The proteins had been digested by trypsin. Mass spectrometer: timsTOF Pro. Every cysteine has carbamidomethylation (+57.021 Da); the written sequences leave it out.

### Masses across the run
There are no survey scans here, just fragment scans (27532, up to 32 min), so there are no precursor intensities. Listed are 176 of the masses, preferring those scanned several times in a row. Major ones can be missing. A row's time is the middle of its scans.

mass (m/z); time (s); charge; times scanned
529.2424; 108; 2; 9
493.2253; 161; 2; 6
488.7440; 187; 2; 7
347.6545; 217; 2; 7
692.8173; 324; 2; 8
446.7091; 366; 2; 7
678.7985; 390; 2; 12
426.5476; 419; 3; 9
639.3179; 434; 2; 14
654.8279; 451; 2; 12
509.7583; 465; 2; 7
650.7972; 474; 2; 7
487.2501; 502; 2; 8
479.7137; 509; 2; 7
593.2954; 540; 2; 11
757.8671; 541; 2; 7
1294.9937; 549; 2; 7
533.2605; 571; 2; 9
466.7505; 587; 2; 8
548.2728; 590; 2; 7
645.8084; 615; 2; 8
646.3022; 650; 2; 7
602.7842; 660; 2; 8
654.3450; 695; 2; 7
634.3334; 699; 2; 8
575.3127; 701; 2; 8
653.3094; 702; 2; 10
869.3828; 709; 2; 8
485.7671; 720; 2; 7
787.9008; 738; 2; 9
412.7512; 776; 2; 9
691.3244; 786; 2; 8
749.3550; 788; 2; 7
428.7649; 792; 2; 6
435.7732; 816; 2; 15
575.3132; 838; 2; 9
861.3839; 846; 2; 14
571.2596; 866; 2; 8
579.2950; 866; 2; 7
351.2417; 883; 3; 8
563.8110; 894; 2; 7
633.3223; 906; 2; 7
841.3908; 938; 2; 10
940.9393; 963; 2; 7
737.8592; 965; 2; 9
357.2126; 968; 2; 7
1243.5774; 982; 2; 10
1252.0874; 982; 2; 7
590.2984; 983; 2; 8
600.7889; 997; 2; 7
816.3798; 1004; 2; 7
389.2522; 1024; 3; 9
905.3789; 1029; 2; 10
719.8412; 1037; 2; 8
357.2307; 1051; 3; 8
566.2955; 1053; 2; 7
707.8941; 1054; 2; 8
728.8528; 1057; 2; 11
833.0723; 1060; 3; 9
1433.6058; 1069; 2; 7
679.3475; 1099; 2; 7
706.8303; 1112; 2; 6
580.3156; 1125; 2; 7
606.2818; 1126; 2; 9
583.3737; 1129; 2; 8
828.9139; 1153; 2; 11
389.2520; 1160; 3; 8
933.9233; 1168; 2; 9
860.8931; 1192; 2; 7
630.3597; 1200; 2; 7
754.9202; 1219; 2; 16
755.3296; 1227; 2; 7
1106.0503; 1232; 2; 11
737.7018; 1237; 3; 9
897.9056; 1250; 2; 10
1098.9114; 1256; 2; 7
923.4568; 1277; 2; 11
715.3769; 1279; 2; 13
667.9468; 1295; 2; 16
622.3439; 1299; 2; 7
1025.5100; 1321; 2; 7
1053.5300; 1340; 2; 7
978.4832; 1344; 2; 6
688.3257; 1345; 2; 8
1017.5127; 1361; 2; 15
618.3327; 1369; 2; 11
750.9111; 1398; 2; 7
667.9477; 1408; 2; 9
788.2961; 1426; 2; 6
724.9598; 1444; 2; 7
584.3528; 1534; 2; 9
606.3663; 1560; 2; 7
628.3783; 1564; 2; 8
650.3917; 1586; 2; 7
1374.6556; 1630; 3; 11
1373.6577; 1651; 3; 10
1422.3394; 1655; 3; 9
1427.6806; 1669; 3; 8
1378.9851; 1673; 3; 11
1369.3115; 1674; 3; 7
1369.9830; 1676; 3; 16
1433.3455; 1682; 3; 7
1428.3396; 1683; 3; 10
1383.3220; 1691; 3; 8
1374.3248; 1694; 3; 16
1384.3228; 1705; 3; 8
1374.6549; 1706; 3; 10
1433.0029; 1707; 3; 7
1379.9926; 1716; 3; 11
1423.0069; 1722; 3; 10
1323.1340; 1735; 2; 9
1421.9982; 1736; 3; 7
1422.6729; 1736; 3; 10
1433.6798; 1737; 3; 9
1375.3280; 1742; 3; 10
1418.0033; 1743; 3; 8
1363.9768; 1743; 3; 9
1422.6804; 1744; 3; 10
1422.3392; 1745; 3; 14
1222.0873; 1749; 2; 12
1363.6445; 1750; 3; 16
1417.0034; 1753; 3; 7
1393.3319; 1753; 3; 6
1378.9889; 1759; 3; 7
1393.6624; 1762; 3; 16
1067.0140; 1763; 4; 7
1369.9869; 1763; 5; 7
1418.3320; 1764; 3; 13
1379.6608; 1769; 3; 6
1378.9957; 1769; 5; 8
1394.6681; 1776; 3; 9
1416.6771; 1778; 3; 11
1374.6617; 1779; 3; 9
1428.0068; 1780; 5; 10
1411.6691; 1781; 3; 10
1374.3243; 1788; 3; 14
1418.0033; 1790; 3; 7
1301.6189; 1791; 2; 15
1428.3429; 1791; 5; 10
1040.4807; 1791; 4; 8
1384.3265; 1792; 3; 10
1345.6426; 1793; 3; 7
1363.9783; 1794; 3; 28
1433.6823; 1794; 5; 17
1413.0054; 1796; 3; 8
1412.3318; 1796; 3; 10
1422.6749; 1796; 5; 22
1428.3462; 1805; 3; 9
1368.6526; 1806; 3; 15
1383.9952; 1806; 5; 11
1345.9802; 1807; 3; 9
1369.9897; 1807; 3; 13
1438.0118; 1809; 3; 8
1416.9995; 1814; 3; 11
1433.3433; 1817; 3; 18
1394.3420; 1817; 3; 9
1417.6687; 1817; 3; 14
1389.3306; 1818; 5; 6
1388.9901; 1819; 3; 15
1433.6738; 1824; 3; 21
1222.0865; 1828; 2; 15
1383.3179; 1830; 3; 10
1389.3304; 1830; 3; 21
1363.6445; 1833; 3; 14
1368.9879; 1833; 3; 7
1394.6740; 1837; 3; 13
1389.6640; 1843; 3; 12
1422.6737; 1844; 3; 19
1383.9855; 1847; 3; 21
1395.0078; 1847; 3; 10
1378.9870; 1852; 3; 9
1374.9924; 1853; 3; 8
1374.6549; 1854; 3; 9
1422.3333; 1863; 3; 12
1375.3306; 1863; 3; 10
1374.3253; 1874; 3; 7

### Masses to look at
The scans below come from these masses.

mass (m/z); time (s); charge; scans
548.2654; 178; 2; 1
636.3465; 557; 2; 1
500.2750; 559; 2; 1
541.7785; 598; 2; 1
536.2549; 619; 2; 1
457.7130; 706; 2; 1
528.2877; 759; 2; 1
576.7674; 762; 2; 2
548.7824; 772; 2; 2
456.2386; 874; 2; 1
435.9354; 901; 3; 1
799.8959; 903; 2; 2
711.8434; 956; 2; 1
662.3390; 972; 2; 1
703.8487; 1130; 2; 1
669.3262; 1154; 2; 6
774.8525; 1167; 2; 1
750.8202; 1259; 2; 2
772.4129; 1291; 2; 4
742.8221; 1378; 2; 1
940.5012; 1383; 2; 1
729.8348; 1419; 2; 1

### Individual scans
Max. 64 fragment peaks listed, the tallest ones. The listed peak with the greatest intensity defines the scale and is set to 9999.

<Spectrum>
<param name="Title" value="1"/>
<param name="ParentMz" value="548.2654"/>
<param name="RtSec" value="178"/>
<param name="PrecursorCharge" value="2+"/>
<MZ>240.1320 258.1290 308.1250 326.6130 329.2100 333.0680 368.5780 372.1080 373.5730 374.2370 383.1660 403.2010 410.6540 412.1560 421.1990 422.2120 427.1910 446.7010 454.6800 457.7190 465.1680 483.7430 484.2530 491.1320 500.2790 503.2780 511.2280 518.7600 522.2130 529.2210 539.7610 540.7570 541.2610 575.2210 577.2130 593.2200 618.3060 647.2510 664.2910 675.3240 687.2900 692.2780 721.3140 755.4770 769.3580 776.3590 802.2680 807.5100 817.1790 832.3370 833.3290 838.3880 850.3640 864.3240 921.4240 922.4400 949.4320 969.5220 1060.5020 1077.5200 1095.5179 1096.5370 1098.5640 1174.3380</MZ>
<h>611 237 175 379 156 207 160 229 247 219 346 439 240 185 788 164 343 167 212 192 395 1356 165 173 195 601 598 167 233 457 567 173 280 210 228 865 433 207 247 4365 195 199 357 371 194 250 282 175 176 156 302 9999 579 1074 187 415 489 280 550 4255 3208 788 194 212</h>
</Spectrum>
Candidate sequences:
  EKYGDEQVK (99%)
Fragment assignments:
240.1320 → b2-H2O
374.2370 → y3
403.2010 → b3-H2O
421.1990 → b3
483.7430 → y8^2
503.2780 → y4
539.7610 → precursor-NH3^2
618.3060 → y5
675.3240 → y6
832.3370 → b7-H2O
833.3290 → b7-NH3
838.3880 → y7
850.3640 → b7
921.4240 → a8
949.4320 → b8
1095.5179 → precursor

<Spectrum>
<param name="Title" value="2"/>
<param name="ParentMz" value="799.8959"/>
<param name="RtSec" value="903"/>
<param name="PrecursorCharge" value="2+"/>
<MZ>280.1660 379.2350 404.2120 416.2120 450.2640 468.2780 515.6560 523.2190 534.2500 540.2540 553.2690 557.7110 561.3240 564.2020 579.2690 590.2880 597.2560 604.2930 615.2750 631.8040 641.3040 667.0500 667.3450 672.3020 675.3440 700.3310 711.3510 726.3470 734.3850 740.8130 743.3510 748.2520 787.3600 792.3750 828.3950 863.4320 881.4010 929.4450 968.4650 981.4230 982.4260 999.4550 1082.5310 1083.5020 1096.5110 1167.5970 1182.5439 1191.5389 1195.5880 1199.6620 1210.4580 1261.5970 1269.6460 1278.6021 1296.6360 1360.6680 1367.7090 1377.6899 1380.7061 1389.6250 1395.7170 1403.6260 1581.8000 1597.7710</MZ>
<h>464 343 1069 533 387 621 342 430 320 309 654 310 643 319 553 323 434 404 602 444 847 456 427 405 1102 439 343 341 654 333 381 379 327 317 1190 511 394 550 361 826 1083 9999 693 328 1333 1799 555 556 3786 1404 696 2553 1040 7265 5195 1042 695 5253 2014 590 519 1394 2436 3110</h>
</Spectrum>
Candidate sequences:
  SQTVHFQGNPVTVAN (99%)
Fragment assignments:
404.2120 → y4
416.2120 → b4
468.2780 → int(PVTVA)
540.2540 → b10-NH3^2
553.2690 → b5
700.3310 → b6
828.3950 → b7
982.4260 → b9-NH3
999.4550 → b9
1096.5110 → b10
1195.5880 → b11
1278.6021 → b12-H2O
1296.6360 → b12
1377.6899 → b13-H2O
1395.7170 → b13

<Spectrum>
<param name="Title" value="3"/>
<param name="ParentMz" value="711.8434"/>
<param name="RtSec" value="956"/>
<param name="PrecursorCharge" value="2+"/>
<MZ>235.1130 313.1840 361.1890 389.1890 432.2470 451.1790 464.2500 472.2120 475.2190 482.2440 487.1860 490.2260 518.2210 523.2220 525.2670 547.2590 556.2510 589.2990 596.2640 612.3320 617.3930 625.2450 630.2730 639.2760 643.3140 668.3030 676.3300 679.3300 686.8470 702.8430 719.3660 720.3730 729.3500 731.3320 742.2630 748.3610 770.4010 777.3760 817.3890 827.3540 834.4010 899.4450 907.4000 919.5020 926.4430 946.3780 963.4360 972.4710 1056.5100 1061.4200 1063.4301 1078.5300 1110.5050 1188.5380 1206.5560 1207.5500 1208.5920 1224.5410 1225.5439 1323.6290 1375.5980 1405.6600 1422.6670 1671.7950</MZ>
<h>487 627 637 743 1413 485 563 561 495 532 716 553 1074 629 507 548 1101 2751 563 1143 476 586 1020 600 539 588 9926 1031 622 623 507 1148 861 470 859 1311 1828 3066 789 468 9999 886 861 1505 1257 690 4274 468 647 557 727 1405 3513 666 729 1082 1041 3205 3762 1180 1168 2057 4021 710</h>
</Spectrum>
Candidate sequences:
  VVNFEGTPDM(+15.99)IGK (99%)
Fragment assignments:
313.1840 → b3
389.1890 → y7^2
464.2500 → y4
490.2260 → int(VNFE)
589.2990 → b5
612.3320 → y6-CH4SO
676.3300 → y6
702.8430 → precursor-H2O^2
729.3500 → b7-H2O
770.4010 → y8-CH4SO
777.3760 → y7
834.4010 → y8
899.4450 → y9-CH4SO
963.4360 → y9
1110.5050 → y10
1206.5560 → y11-H2O
1207.5500 → y11-H2O 13C
1224.5410 → y11
1225.5439 → y11 13C
1323.6290 → y12

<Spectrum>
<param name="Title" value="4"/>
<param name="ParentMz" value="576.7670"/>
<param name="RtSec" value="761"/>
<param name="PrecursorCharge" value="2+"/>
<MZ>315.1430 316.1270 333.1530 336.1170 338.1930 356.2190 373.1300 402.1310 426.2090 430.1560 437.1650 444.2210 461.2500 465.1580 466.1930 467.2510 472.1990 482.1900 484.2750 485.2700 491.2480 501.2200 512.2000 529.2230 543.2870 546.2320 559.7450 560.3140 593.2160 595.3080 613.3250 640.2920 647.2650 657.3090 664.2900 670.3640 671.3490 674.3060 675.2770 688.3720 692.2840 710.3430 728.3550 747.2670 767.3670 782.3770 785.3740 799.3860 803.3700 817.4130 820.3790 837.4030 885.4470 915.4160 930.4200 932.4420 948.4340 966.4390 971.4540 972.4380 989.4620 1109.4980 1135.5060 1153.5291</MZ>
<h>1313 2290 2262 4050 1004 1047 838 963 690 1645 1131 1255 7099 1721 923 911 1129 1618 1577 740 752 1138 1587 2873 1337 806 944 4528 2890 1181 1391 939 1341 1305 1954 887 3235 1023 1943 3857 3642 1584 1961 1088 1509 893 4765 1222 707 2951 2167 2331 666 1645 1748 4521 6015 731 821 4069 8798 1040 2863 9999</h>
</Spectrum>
Candidate sequences:
  YGDEQVKQW (99%)
Fragment assignments:
315.1430 → y2-H2O
316.1270 → y2-NH3
333.1530 → y2
336.1170 → b3
373.1300 → int(DEQ)
430.1560 → int(GDEQ)
437.1650 → a4
444.2210 → y3-NH3
461.2500 → y3
465.1580 → b4
472.1990 → int(DEQV)
485.2700 → int(EQVK)
543.2870 → y4-NH3
560.3140 → y4
593.2160 → b5
664.2900 → a6
671.3490 → y5-NH3
688.3720 → y5
692.2840 → b6
817.4130 → y6
820.3790 → b7
915.4160 → y7-NH3
930.4200 → b8-H2O
932.4420 → y7
948.4340 → b8
971.4540 → y8-H2O
972.4380 → y8-NH3
989.4620 → y8

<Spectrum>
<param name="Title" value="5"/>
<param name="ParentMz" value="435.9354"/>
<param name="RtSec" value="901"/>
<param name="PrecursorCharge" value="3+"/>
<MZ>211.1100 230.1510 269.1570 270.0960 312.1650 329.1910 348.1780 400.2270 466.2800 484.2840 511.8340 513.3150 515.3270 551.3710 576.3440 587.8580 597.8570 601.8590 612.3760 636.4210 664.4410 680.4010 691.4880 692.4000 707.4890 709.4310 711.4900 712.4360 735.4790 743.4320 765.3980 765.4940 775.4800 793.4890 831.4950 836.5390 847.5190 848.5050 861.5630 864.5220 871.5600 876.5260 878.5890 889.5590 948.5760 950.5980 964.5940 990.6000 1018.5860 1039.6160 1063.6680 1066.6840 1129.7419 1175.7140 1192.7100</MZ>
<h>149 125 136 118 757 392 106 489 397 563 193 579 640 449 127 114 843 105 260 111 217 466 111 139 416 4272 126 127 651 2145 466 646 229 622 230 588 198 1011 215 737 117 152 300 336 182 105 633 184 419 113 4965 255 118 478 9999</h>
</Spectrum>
Candidate sequences:
  IEVVRPVIAPGR (99%)
Fragment assignments:
312.1650 → y3-NH3
329.1910 → y3
400.2270 → y4
484.2840 → int(EVVR)
513.3150 → y5
587.8580 → y11-H2O^2
612.3760 → y6
692.4000 → y7-NH3
709.4310 → y7
765.4940 → a7
775.4800 → b7-H2O
793.4890 → b7
848.5050 → y8-NH3
964.5940 → y9
1063.6680 → y10
1192.7100 → y11

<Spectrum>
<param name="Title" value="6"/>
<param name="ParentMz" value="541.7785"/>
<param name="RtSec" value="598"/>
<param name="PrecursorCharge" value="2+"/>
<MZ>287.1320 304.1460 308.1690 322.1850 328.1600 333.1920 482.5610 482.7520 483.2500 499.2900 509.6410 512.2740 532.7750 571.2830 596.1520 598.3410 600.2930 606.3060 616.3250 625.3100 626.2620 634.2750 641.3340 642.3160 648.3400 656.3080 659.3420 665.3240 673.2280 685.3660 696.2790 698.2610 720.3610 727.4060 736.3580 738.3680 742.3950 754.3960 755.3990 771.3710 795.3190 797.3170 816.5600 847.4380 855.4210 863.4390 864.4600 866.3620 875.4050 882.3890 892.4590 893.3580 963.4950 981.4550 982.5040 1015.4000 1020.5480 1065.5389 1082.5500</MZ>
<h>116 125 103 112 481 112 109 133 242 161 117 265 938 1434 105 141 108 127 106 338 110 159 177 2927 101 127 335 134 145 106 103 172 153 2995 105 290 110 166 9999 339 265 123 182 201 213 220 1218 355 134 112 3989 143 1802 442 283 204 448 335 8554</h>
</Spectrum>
Candidate sequences:
  ARVEDALHAT (99%)
Fragment assignments:
322.1850 → int(ALH)
328.1600 → y3
512.2740 → y5
532.7750 → precursor-H2O^2
571.2830 → b5
642.3160 → b6
727.4060 → a7
738.3680 → b7-NH3
755.3990 → b7
855.4210 → y8
864.4600 → a8
892.4590 → b8
963.4950 → b9
1082.5500 → precursor

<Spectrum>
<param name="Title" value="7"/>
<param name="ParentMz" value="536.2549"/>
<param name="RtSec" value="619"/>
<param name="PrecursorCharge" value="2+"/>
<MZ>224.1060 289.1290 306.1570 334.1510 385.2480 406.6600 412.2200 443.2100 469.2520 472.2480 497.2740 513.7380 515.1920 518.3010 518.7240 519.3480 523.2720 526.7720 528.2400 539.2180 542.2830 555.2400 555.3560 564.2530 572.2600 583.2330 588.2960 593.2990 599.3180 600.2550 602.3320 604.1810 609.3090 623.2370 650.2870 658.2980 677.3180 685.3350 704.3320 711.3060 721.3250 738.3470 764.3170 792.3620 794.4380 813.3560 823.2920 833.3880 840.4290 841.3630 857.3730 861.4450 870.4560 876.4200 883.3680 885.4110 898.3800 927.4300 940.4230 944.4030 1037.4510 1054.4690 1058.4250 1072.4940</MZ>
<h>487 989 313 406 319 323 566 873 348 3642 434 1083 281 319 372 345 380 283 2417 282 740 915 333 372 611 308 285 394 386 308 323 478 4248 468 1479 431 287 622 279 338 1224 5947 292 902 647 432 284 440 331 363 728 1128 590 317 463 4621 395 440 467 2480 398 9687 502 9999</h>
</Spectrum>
Candidate sequences:
  WFEHPAER (90%)
Fragment assignments:
306.1570 → a2
334.1510 → b2
443.2100 → y7^2
472.2480 → y4
572.2600 → a4
600.2550 → b4
609.3090 → y5
721.3250 → y6-NH3
738.3470 → y6
885.4110 → y7

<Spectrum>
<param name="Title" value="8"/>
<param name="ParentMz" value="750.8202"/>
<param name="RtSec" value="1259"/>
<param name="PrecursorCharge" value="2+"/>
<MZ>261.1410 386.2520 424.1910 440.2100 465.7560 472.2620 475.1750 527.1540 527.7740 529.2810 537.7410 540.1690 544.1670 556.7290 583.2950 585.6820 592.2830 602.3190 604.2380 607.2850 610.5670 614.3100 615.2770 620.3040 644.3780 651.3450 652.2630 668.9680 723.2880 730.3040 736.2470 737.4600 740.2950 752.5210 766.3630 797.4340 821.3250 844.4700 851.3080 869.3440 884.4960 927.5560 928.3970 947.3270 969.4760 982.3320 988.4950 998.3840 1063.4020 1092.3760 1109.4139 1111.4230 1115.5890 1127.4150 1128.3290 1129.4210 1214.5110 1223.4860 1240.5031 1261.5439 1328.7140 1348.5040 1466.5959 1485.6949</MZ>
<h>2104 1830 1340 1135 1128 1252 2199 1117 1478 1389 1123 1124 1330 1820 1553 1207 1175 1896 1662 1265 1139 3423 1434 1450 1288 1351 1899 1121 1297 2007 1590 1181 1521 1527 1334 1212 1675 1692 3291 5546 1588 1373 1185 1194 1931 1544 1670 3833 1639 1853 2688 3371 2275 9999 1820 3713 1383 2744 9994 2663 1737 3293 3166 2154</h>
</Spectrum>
Candidate sequences:
  YLDNM(+15.99)SEEEILE (60%)
Fragment assignments:
261.1410 → y2
614.3100 → y5-H2O
740.2950 → b6
851.3080 → b7-H2O
869.3440 → b7
998.3840 → b8
1109.4139 → b9-H2O
1127.4150 → b9
1223.4860 → b10-NH3
1240.5031 → b10

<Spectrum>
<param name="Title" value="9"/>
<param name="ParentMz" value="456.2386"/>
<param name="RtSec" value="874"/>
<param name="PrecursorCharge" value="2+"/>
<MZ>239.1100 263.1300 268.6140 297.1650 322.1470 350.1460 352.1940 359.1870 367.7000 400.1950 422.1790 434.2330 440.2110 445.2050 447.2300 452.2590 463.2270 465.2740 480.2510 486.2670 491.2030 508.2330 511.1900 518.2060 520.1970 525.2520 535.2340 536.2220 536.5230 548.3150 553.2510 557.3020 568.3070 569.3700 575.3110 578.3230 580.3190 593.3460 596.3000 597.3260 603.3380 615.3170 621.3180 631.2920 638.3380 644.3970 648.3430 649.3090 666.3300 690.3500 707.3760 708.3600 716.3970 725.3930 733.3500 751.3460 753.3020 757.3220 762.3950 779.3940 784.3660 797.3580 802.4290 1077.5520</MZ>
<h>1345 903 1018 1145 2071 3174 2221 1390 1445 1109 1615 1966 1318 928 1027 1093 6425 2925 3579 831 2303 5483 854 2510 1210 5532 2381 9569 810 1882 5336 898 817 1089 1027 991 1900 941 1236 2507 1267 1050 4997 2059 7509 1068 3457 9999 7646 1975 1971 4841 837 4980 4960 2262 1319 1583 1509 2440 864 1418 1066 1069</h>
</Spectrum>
Candidate sequences:
  WQTHLIN (95%)
Fragment assignments:
268.6140 → b4-NH3^2
447.2300 → precursor-H2O^2
535.2340 → b4-H2O
536.2220 → b4-NH3
553.2510 → b4
580.3190 → y5-NH3
597.3260 → y5
638.3380 → a5
649.3090 → b5-NH3
666.3300 → b5
707.3760 → y6-H2O
708.3600 → y6-NH3
725.3930 → y6
762.3950 → b6-NH3

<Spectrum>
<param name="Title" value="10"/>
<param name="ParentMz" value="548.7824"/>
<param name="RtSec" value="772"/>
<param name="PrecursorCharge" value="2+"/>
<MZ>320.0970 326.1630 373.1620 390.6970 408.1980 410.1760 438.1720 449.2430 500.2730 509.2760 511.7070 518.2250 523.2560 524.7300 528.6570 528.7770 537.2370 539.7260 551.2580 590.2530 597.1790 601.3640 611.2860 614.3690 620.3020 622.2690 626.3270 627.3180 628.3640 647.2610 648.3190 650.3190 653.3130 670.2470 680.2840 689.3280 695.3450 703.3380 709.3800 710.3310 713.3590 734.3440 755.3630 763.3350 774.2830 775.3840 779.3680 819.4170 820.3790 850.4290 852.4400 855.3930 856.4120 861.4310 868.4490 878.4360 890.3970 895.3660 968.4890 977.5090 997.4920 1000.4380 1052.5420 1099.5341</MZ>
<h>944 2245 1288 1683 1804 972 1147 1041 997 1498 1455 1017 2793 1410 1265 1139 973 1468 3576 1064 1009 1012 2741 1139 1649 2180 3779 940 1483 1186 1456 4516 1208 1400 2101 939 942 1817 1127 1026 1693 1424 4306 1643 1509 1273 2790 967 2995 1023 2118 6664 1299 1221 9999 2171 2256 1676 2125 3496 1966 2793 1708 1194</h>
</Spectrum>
Candidate sequences:
  VELENGHVVT (99%)
Fragment assignments:
408.1980 → int(NGHV)
438.1720 → int(ENGH)
626.3270 → y6
755.3630 → y7
779.3680 → b7
850.4290 → y8-H2O
868.4490 → y8
878.4360 → b8
977.5090 → b9
997.4920 → y9

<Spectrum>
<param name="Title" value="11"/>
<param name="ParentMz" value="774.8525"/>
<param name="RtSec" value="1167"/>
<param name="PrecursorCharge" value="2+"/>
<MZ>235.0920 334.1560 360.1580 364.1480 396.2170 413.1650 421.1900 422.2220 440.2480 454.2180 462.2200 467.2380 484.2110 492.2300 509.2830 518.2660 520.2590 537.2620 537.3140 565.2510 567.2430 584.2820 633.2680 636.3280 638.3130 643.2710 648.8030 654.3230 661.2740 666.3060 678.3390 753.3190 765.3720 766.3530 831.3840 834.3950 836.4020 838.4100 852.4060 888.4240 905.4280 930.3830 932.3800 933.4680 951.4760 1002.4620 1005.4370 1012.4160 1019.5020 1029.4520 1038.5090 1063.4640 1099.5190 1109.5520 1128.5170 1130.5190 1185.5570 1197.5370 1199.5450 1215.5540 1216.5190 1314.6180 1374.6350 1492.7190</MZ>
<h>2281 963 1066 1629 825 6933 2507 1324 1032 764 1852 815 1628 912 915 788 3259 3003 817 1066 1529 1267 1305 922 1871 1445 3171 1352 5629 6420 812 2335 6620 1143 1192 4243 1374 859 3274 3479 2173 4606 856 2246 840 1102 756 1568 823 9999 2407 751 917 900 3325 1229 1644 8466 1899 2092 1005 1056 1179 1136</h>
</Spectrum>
Candidate sequences:
  EYAPAEDPGVVSVSE (99%)
Fragment assignments:
235.0920 → y2
334.1560 → y3
364.1480 → b3
413.1650 → int(PAED)
421.1900 → y4
440.2480 → int(PGVVS)
520.2590 → y5
643.2710 → b6-H2O
661.2740 → b6
766.3530 → precursor-NH3^2
888.4240 → y9
930.3830 → b9
1029.4520 → b10
1128.5170 → b11
1185.5570 → y12
1197.5370 → b12-H2O
1215.5540 → b12
1314.6180 → b13

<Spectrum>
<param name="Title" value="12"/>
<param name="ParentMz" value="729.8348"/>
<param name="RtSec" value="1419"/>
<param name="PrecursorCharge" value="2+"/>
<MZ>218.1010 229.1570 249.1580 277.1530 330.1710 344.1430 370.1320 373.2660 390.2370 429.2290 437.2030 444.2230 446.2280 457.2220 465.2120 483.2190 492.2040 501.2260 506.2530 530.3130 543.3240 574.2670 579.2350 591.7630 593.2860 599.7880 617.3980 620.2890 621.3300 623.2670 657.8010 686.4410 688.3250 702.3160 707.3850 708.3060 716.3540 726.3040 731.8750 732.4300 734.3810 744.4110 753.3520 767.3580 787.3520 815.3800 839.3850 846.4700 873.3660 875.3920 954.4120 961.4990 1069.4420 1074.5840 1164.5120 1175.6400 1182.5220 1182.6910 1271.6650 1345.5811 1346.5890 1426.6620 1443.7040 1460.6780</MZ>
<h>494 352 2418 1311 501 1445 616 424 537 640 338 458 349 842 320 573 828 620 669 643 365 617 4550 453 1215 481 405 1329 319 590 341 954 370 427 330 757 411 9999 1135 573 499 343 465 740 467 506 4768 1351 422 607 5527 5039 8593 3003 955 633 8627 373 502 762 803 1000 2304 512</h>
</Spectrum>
Candidate sequences:
  IYLDDLFSDSDR (99%)
Fragment assignments:
249.1580 → a2
277.1530 → b2
344.1430 → int(LDD)
390.2370 → b3
492.2040 → y4
579.2350 → y5
591.7630 → y10^2
620.2890 → b5
726.3040 → y6
839.3850 → y7
954.4120 → y8
1069.4420 → y9
1164.5120 → y10-H2O
1182.5220 → y10
1345.5811 → y11
1346.5890 → y11 13C

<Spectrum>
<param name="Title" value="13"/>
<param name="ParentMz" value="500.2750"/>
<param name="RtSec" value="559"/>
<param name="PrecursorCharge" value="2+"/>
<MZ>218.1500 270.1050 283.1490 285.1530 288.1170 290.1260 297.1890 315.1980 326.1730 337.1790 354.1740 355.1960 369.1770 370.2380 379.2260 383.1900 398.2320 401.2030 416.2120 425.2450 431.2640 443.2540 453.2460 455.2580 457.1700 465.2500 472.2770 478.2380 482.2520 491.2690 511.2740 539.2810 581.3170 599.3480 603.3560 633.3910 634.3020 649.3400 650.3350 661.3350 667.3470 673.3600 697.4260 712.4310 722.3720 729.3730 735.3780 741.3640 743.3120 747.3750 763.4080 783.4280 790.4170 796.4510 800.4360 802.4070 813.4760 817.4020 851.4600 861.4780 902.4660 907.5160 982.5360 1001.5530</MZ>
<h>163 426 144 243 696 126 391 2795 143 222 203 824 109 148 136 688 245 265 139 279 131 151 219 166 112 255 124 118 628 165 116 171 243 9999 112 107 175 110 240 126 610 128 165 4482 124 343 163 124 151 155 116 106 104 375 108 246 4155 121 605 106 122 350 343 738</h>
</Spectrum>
Candidate sequences:
  GETLVGQPAK (99%)
Fragment assignments:
218.1500 → y2
270.1050 → b3-H2O
285.1530 → int(VGQ)
288.1170 → b3
297.1890 → y3-H2O
315.1980 → y3
354.1740 → int(GQPA)
383.1900 → b4-H2O
398.2320 → y8-H2O^2
401.2030 → b4
425.2450 → y4-H2O
443.2540 → y4
482.2520 → b5-H2O
491.2690 → precursor-H2O^2
539.2810 → b6-H2O
599.3480 → y6
667.3470 → b7-H2O
712.4310 → y7
796.4510 → y8-NH3
813.4760 → y8

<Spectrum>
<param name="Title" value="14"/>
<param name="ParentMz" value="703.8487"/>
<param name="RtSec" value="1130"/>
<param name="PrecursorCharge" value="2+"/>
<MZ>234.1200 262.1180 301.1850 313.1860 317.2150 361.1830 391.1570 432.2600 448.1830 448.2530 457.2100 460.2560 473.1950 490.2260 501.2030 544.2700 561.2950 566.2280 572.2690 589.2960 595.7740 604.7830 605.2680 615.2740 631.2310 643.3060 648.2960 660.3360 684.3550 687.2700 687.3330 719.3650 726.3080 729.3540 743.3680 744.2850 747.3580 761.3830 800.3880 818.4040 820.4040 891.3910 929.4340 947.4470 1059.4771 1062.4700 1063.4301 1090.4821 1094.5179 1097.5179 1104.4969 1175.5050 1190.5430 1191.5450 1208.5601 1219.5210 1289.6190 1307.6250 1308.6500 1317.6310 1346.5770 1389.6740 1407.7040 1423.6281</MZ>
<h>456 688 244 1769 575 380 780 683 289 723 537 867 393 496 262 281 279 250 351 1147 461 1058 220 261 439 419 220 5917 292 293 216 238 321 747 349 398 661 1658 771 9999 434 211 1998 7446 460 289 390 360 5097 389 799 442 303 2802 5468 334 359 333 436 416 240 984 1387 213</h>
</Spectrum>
Compared with scan 3, the neutral mass is about 15.99 Da lighter. The peaks in common include scan 3's b3 and b5. Shifted by that mass: that scan's y4 to 448.2530, y6 to 660.3360, y7 to 761.3830, y8 to 818.4040, y9 to 947.4470.
Candidate sequences:
  VVNFEGTPDMIGK (99%)
Fragment assignments:
262.1180 → int(NF)
313.1860 → b3
317.2150 → y3
361.1830 → int(VNF)
391.1570 → int(NFE)
432.2600 → a4
448.1830 → int(NFEG)
448.2530 → y4
457.2100 → int(PDMI)
460.2560 → b4
490.2260 → int(VNFE)
572.2690 → b5-NH3
589.2960 → b5
595.7740 → y11-H2O^2
604.7830 → y11^2
643.3060 → y6-NH3
660.3360 → y6
719.3650 → a7
729.3540 → b7-H2O
743.3680 → y7-H2O
747.3580 → b7
761.3830 → y7
800.3880 → y8-H2O
818.4040 → y8
929.4340 → y9-H2O
947.4470 → y9
1090.4821 → b10
1094.5179 → y10
1190.5430 → y11-H2O
1208.5601 → y11
1289.6190 → y12-H2O
1307.6250 → y12

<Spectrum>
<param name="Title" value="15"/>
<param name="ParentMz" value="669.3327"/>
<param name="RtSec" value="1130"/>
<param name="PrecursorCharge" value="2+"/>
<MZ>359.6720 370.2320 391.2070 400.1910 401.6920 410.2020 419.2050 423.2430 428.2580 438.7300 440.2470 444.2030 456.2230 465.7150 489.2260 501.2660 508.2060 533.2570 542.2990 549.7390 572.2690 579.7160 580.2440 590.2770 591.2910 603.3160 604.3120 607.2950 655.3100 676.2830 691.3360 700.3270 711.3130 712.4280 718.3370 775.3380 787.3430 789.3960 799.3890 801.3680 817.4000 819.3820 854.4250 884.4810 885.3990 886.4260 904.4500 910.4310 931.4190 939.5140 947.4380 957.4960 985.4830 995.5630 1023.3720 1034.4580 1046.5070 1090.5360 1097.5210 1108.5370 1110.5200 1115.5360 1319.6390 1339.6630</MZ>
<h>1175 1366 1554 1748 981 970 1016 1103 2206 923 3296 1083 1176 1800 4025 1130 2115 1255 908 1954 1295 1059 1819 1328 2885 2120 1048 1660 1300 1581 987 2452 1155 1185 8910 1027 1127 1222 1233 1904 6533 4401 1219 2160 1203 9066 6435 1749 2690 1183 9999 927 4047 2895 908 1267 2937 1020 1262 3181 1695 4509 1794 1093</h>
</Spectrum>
Candidate sequences:
  TQPLYDTQVSVS (99%)
Fragment assignments:
440.2470 → b4
444.2030 → int(DTQV)
501.2660 → y5-H2O
590.2770 → int(PLYDT)
603.3160 → b5
700.3270 → b6-H2O
718.3370 → b6
801.3680 → b7-H2O
819.3820 → b7
947.4380 → b8
1046.5070 → b9
1090.5360 → y10-H2O
1108.5370 → y10
1115.5360 → b10-H2O

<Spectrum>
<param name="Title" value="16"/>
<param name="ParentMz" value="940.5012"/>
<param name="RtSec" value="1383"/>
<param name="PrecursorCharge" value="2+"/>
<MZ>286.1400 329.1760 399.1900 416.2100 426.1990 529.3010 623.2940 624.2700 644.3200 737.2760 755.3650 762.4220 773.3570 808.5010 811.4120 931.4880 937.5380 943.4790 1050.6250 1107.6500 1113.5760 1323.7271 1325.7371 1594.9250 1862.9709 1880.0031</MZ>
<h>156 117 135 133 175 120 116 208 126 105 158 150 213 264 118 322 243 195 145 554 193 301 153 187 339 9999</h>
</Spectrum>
Candidate sequences:
  LGDASLSEGLEQHLLGLK (90%)
Fragment assignments:
286.1400 → b3
426.1990 → b5-H2O
644.3200 → b7
755.3650 → b8-H2O
762.4220 → y14^2
773.3570 → b8
808.5010 → y7
931.4880 → precursor-H2O^2
937.5380 → y8
943.4790 → b10
1050.6250 → y9
1107.6500 → y10
1323.7271 → y12
1880.0031 → precursor

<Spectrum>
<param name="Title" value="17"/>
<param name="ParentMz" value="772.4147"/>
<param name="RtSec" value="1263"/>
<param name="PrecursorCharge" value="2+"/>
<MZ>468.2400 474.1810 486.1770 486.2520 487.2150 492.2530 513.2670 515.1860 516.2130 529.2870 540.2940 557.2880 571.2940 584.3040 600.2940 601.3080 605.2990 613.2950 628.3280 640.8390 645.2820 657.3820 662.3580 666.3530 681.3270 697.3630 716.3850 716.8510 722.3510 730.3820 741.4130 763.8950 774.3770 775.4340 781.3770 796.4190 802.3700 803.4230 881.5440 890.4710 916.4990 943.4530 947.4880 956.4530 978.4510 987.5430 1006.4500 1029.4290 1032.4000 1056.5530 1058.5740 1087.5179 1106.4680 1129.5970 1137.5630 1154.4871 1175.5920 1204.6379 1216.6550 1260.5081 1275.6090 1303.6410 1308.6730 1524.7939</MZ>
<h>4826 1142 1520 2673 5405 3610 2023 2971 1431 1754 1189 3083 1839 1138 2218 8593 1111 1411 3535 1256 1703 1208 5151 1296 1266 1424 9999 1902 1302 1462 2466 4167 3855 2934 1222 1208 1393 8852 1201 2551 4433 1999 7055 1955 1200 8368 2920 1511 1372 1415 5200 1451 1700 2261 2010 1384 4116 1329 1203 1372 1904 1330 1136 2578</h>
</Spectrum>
Candidate sequences:
  DVISAAALSEQQLAK (90%)
Fragment assignments:
468.2400 → b5-H2O
486.2520 → b5
557.2880 → b6
628.3280 → b7
716.3850 → y6
741.4130 → b8
763.8950 → precursor-NH3^2
803.4230 → y7
916.4990 → y8
987.5430 → y9
1058.5740 → y10
1129.5970 → y11
1216.6550 → y12
1308.6730 → b13-H2O

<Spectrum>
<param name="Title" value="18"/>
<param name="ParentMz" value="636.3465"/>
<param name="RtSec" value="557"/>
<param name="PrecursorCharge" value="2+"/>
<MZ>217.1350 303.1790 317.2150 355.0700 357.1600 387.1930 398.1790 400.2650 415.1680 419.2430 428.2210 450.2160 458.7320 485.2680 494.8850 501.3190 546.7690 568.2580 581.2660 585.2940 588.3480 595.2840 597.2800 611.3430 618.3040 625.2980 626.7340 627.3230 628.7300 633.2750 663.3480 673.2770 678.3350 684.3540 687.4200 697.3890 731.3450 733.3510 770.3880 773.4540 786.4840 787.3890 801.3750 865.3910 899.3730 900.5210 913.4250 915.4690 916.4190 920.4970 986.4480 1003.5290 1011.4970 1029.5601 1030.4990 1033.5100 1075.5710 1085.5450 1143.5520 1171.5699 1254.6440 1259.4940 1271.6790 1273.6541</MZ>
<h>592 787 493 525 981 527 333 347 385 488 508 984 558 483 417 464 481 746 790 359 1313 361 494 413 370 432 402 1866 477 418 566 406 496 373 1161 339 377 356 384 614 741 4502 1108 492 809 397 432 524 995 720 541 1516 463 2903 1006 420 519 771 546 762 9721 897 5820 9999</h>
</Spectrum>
Candidate sequences:
  LEENVVSTKPR (90%)
Fragment assignments:
400.2650 → y3
501.3190 → y4
568.2580 → b5-NH3
585.2940 → b5
588.3480 → y5
684.3540 → b6
687.4200 → y6
786.4840 → y7
900.5210 → y8
1029.5601 → y9

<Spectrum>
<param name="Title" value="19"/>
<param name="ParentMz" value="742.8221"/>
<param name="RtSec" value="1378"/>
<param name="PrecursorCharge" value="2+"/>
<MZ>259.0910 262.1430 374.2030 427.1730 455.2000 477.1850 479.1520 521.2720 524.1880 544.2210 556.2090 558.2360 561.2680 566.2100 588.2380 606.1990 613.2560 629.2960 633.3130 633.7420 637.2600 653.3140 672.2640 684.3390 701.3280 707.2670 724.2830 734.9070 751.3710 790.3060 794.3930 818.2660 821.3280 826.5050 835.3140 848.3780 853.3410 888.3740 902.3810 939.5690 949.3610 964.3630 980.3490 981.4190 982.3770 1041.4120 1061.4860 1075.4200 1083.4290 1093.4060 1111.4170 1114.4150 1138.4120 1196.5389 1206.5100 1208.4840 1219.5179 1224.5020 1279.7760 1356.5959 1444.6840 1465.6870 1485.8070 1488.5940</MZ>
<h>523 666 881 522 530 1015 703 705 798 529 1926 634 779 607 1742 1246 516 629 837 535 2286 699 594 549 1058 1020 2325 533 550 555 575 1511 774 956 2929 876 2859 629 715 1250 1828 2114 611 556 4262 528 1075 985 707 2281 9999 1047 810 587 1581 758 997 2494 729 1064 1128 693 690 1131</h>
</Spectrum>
Candidate sequences:
  YLDNMSEEEILE (99%)
Fragment assignments:
259.0910 → int(EE)
637.2600 → b5
707.2670 → b6-NH3
724.2830 → b6
835.3140 → b7-H2O
848.3780 → y7
853.3410 → b7
964.3630 → b8-H2O
982.3770 → b8
1083.4290 → a9
1093.4060 → b9-H2O
1111.4170 → b9
1206.5100 → b10-H2O
1208.4840 → y10
1224.5020 → b10

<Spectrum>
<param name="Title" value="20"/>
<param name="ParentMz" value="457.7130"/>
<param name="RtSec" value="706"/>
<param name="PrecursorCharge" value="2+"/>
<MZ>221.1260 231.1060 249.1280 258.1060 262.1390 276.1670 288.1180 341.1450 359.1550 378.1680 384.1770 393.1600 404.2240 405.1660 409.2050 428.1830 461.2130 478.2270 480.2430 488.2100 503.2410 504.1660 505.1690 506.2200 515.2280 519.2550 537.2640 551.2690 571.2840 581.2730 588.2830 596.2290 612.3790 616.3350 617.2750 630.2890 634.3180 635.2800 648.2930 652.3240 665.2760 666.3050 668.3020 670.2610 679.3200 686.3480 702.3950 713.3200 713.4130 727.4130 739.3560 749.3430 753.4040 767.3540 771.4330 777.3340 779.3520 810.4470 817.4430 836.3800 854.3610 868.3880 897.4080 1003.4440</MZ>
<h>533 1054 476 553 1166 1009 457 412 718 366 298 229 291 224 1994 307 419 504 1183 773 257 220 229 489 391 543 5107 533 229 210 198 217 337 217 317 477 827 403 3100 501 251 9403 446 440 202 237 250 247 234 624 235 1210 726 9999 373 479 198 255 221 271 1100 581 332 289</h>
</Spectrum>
Candidate sequences:
  FTEGAFKD (99%)
Fragment assignments:
221.1260 → a2
258.1060 → int(EGA)
262.1390 → y2
276.1670 → int(FK)
288.1180 → int(TEG)
359.1550 → int(TEGA)
378.1680 → b3
384.1770 → y7^2
404.2240 → int(GAFK)
409.2050 → y3
478.2270 → a5
480.2430 → y4
488.2100 → b5-H2O
506.2200 → b5
519.2550 → y5-H2O
537.2640 → y5
635.2800 → b6-H2O
648.2930 → y6-H2O
666.3050 → y6
749.3430 → y7-H2O
767.3540 → y7

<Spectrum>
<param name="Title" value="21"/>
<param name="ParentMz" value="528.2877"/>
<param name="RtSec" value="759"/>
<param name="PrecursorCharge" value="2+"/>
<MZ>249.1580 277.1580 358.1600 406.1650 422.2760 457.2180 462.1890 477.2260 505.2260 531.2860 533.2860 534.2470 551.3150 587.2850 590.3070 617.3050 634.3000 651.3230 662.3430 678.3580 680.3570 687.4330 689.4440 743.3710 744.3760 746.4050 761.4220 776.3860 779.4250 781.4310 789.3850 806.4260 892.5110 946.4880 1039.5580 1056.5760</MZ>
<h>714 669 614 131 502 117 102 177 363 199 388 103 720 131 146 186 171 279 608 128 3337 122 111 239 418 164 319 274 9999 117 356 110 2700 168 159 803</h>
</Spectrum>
Candidate sequences:
  YLVEEFKK (99%)
Fragment assignments:
249.1580 → a2
277.1580 → b2
358.1600 → int(VEE)
422.2760 → y3
505.2260 → int(VEEF)
551.3150 → y4
634.3000 → b5
662.3430 → y5-H2O
680.3570 → y5
761.4220 → y6-H2O
779.4250 → y6
892.5110 → y7

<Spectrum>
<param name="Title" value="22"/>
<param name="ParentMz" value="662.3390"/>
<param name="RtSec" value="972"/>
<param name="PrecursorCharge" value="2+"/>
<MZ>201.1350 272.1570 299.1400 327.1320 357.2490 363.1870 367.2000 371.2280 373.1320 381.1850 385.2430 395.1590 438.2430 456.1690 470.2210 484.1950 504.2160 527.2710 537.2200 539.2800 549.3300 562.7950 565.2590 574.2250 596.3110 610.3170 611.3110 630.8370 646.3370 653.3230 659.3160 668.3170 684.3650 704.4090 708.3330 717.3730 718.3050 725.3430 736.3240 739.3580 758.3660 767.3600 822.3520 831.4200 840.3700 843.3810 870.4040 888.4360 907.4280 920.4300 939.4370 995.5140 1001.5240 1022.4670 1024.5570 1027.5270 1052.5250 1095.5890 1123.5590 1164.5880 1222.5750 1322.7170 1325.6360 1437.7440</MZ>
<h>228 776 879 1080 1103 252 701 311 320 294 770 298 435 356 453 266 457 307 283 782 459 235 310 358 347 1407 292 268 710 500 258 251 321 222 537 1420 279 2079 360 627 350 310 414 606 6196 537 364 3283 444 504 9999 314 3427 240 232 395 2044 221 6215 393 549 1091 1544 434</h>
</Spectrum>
Candidate sequences: unassigned

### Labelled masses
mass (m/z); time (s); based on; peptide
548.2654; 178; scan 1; EKYGDEQVK
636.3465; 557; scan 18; LEENVVSTKPR
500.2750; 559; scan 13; GETLVGQPAK
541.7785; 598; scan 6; ARVEDALHAT
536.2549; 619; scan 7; WFEHPAER
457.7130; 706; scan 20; FTEGAFKD
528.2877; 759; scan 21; YLVEEFKK
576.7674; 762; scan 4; YGDEQVKQW
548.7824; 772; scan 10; VELENGHVVT
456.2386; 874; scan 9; WQTHLIN
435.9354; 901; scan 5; IEVVRPVIAPGR
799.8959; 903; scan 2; SQTVHFQGNPVTVAN
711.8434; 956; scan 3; VVNFEGTPDM(+15.99)IGK
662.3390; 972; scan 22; unknown
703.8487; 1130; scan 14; VVNFEGTPDMIGK
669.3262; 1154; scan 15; TQPLYDTQVSVS
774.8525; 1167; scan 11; EYAPAEDPGVVSVSE
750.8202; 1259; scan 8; YLDNM(+15.99)SEEEILE (uncertain)
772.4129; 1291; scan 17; DVISAAALSEQQLAK
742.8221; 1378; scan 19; YLDNMSEEEILE
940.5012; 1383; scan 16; LGDASLSEGLEQHLLGLK
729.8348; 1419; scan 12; IYLDDLFSDSDR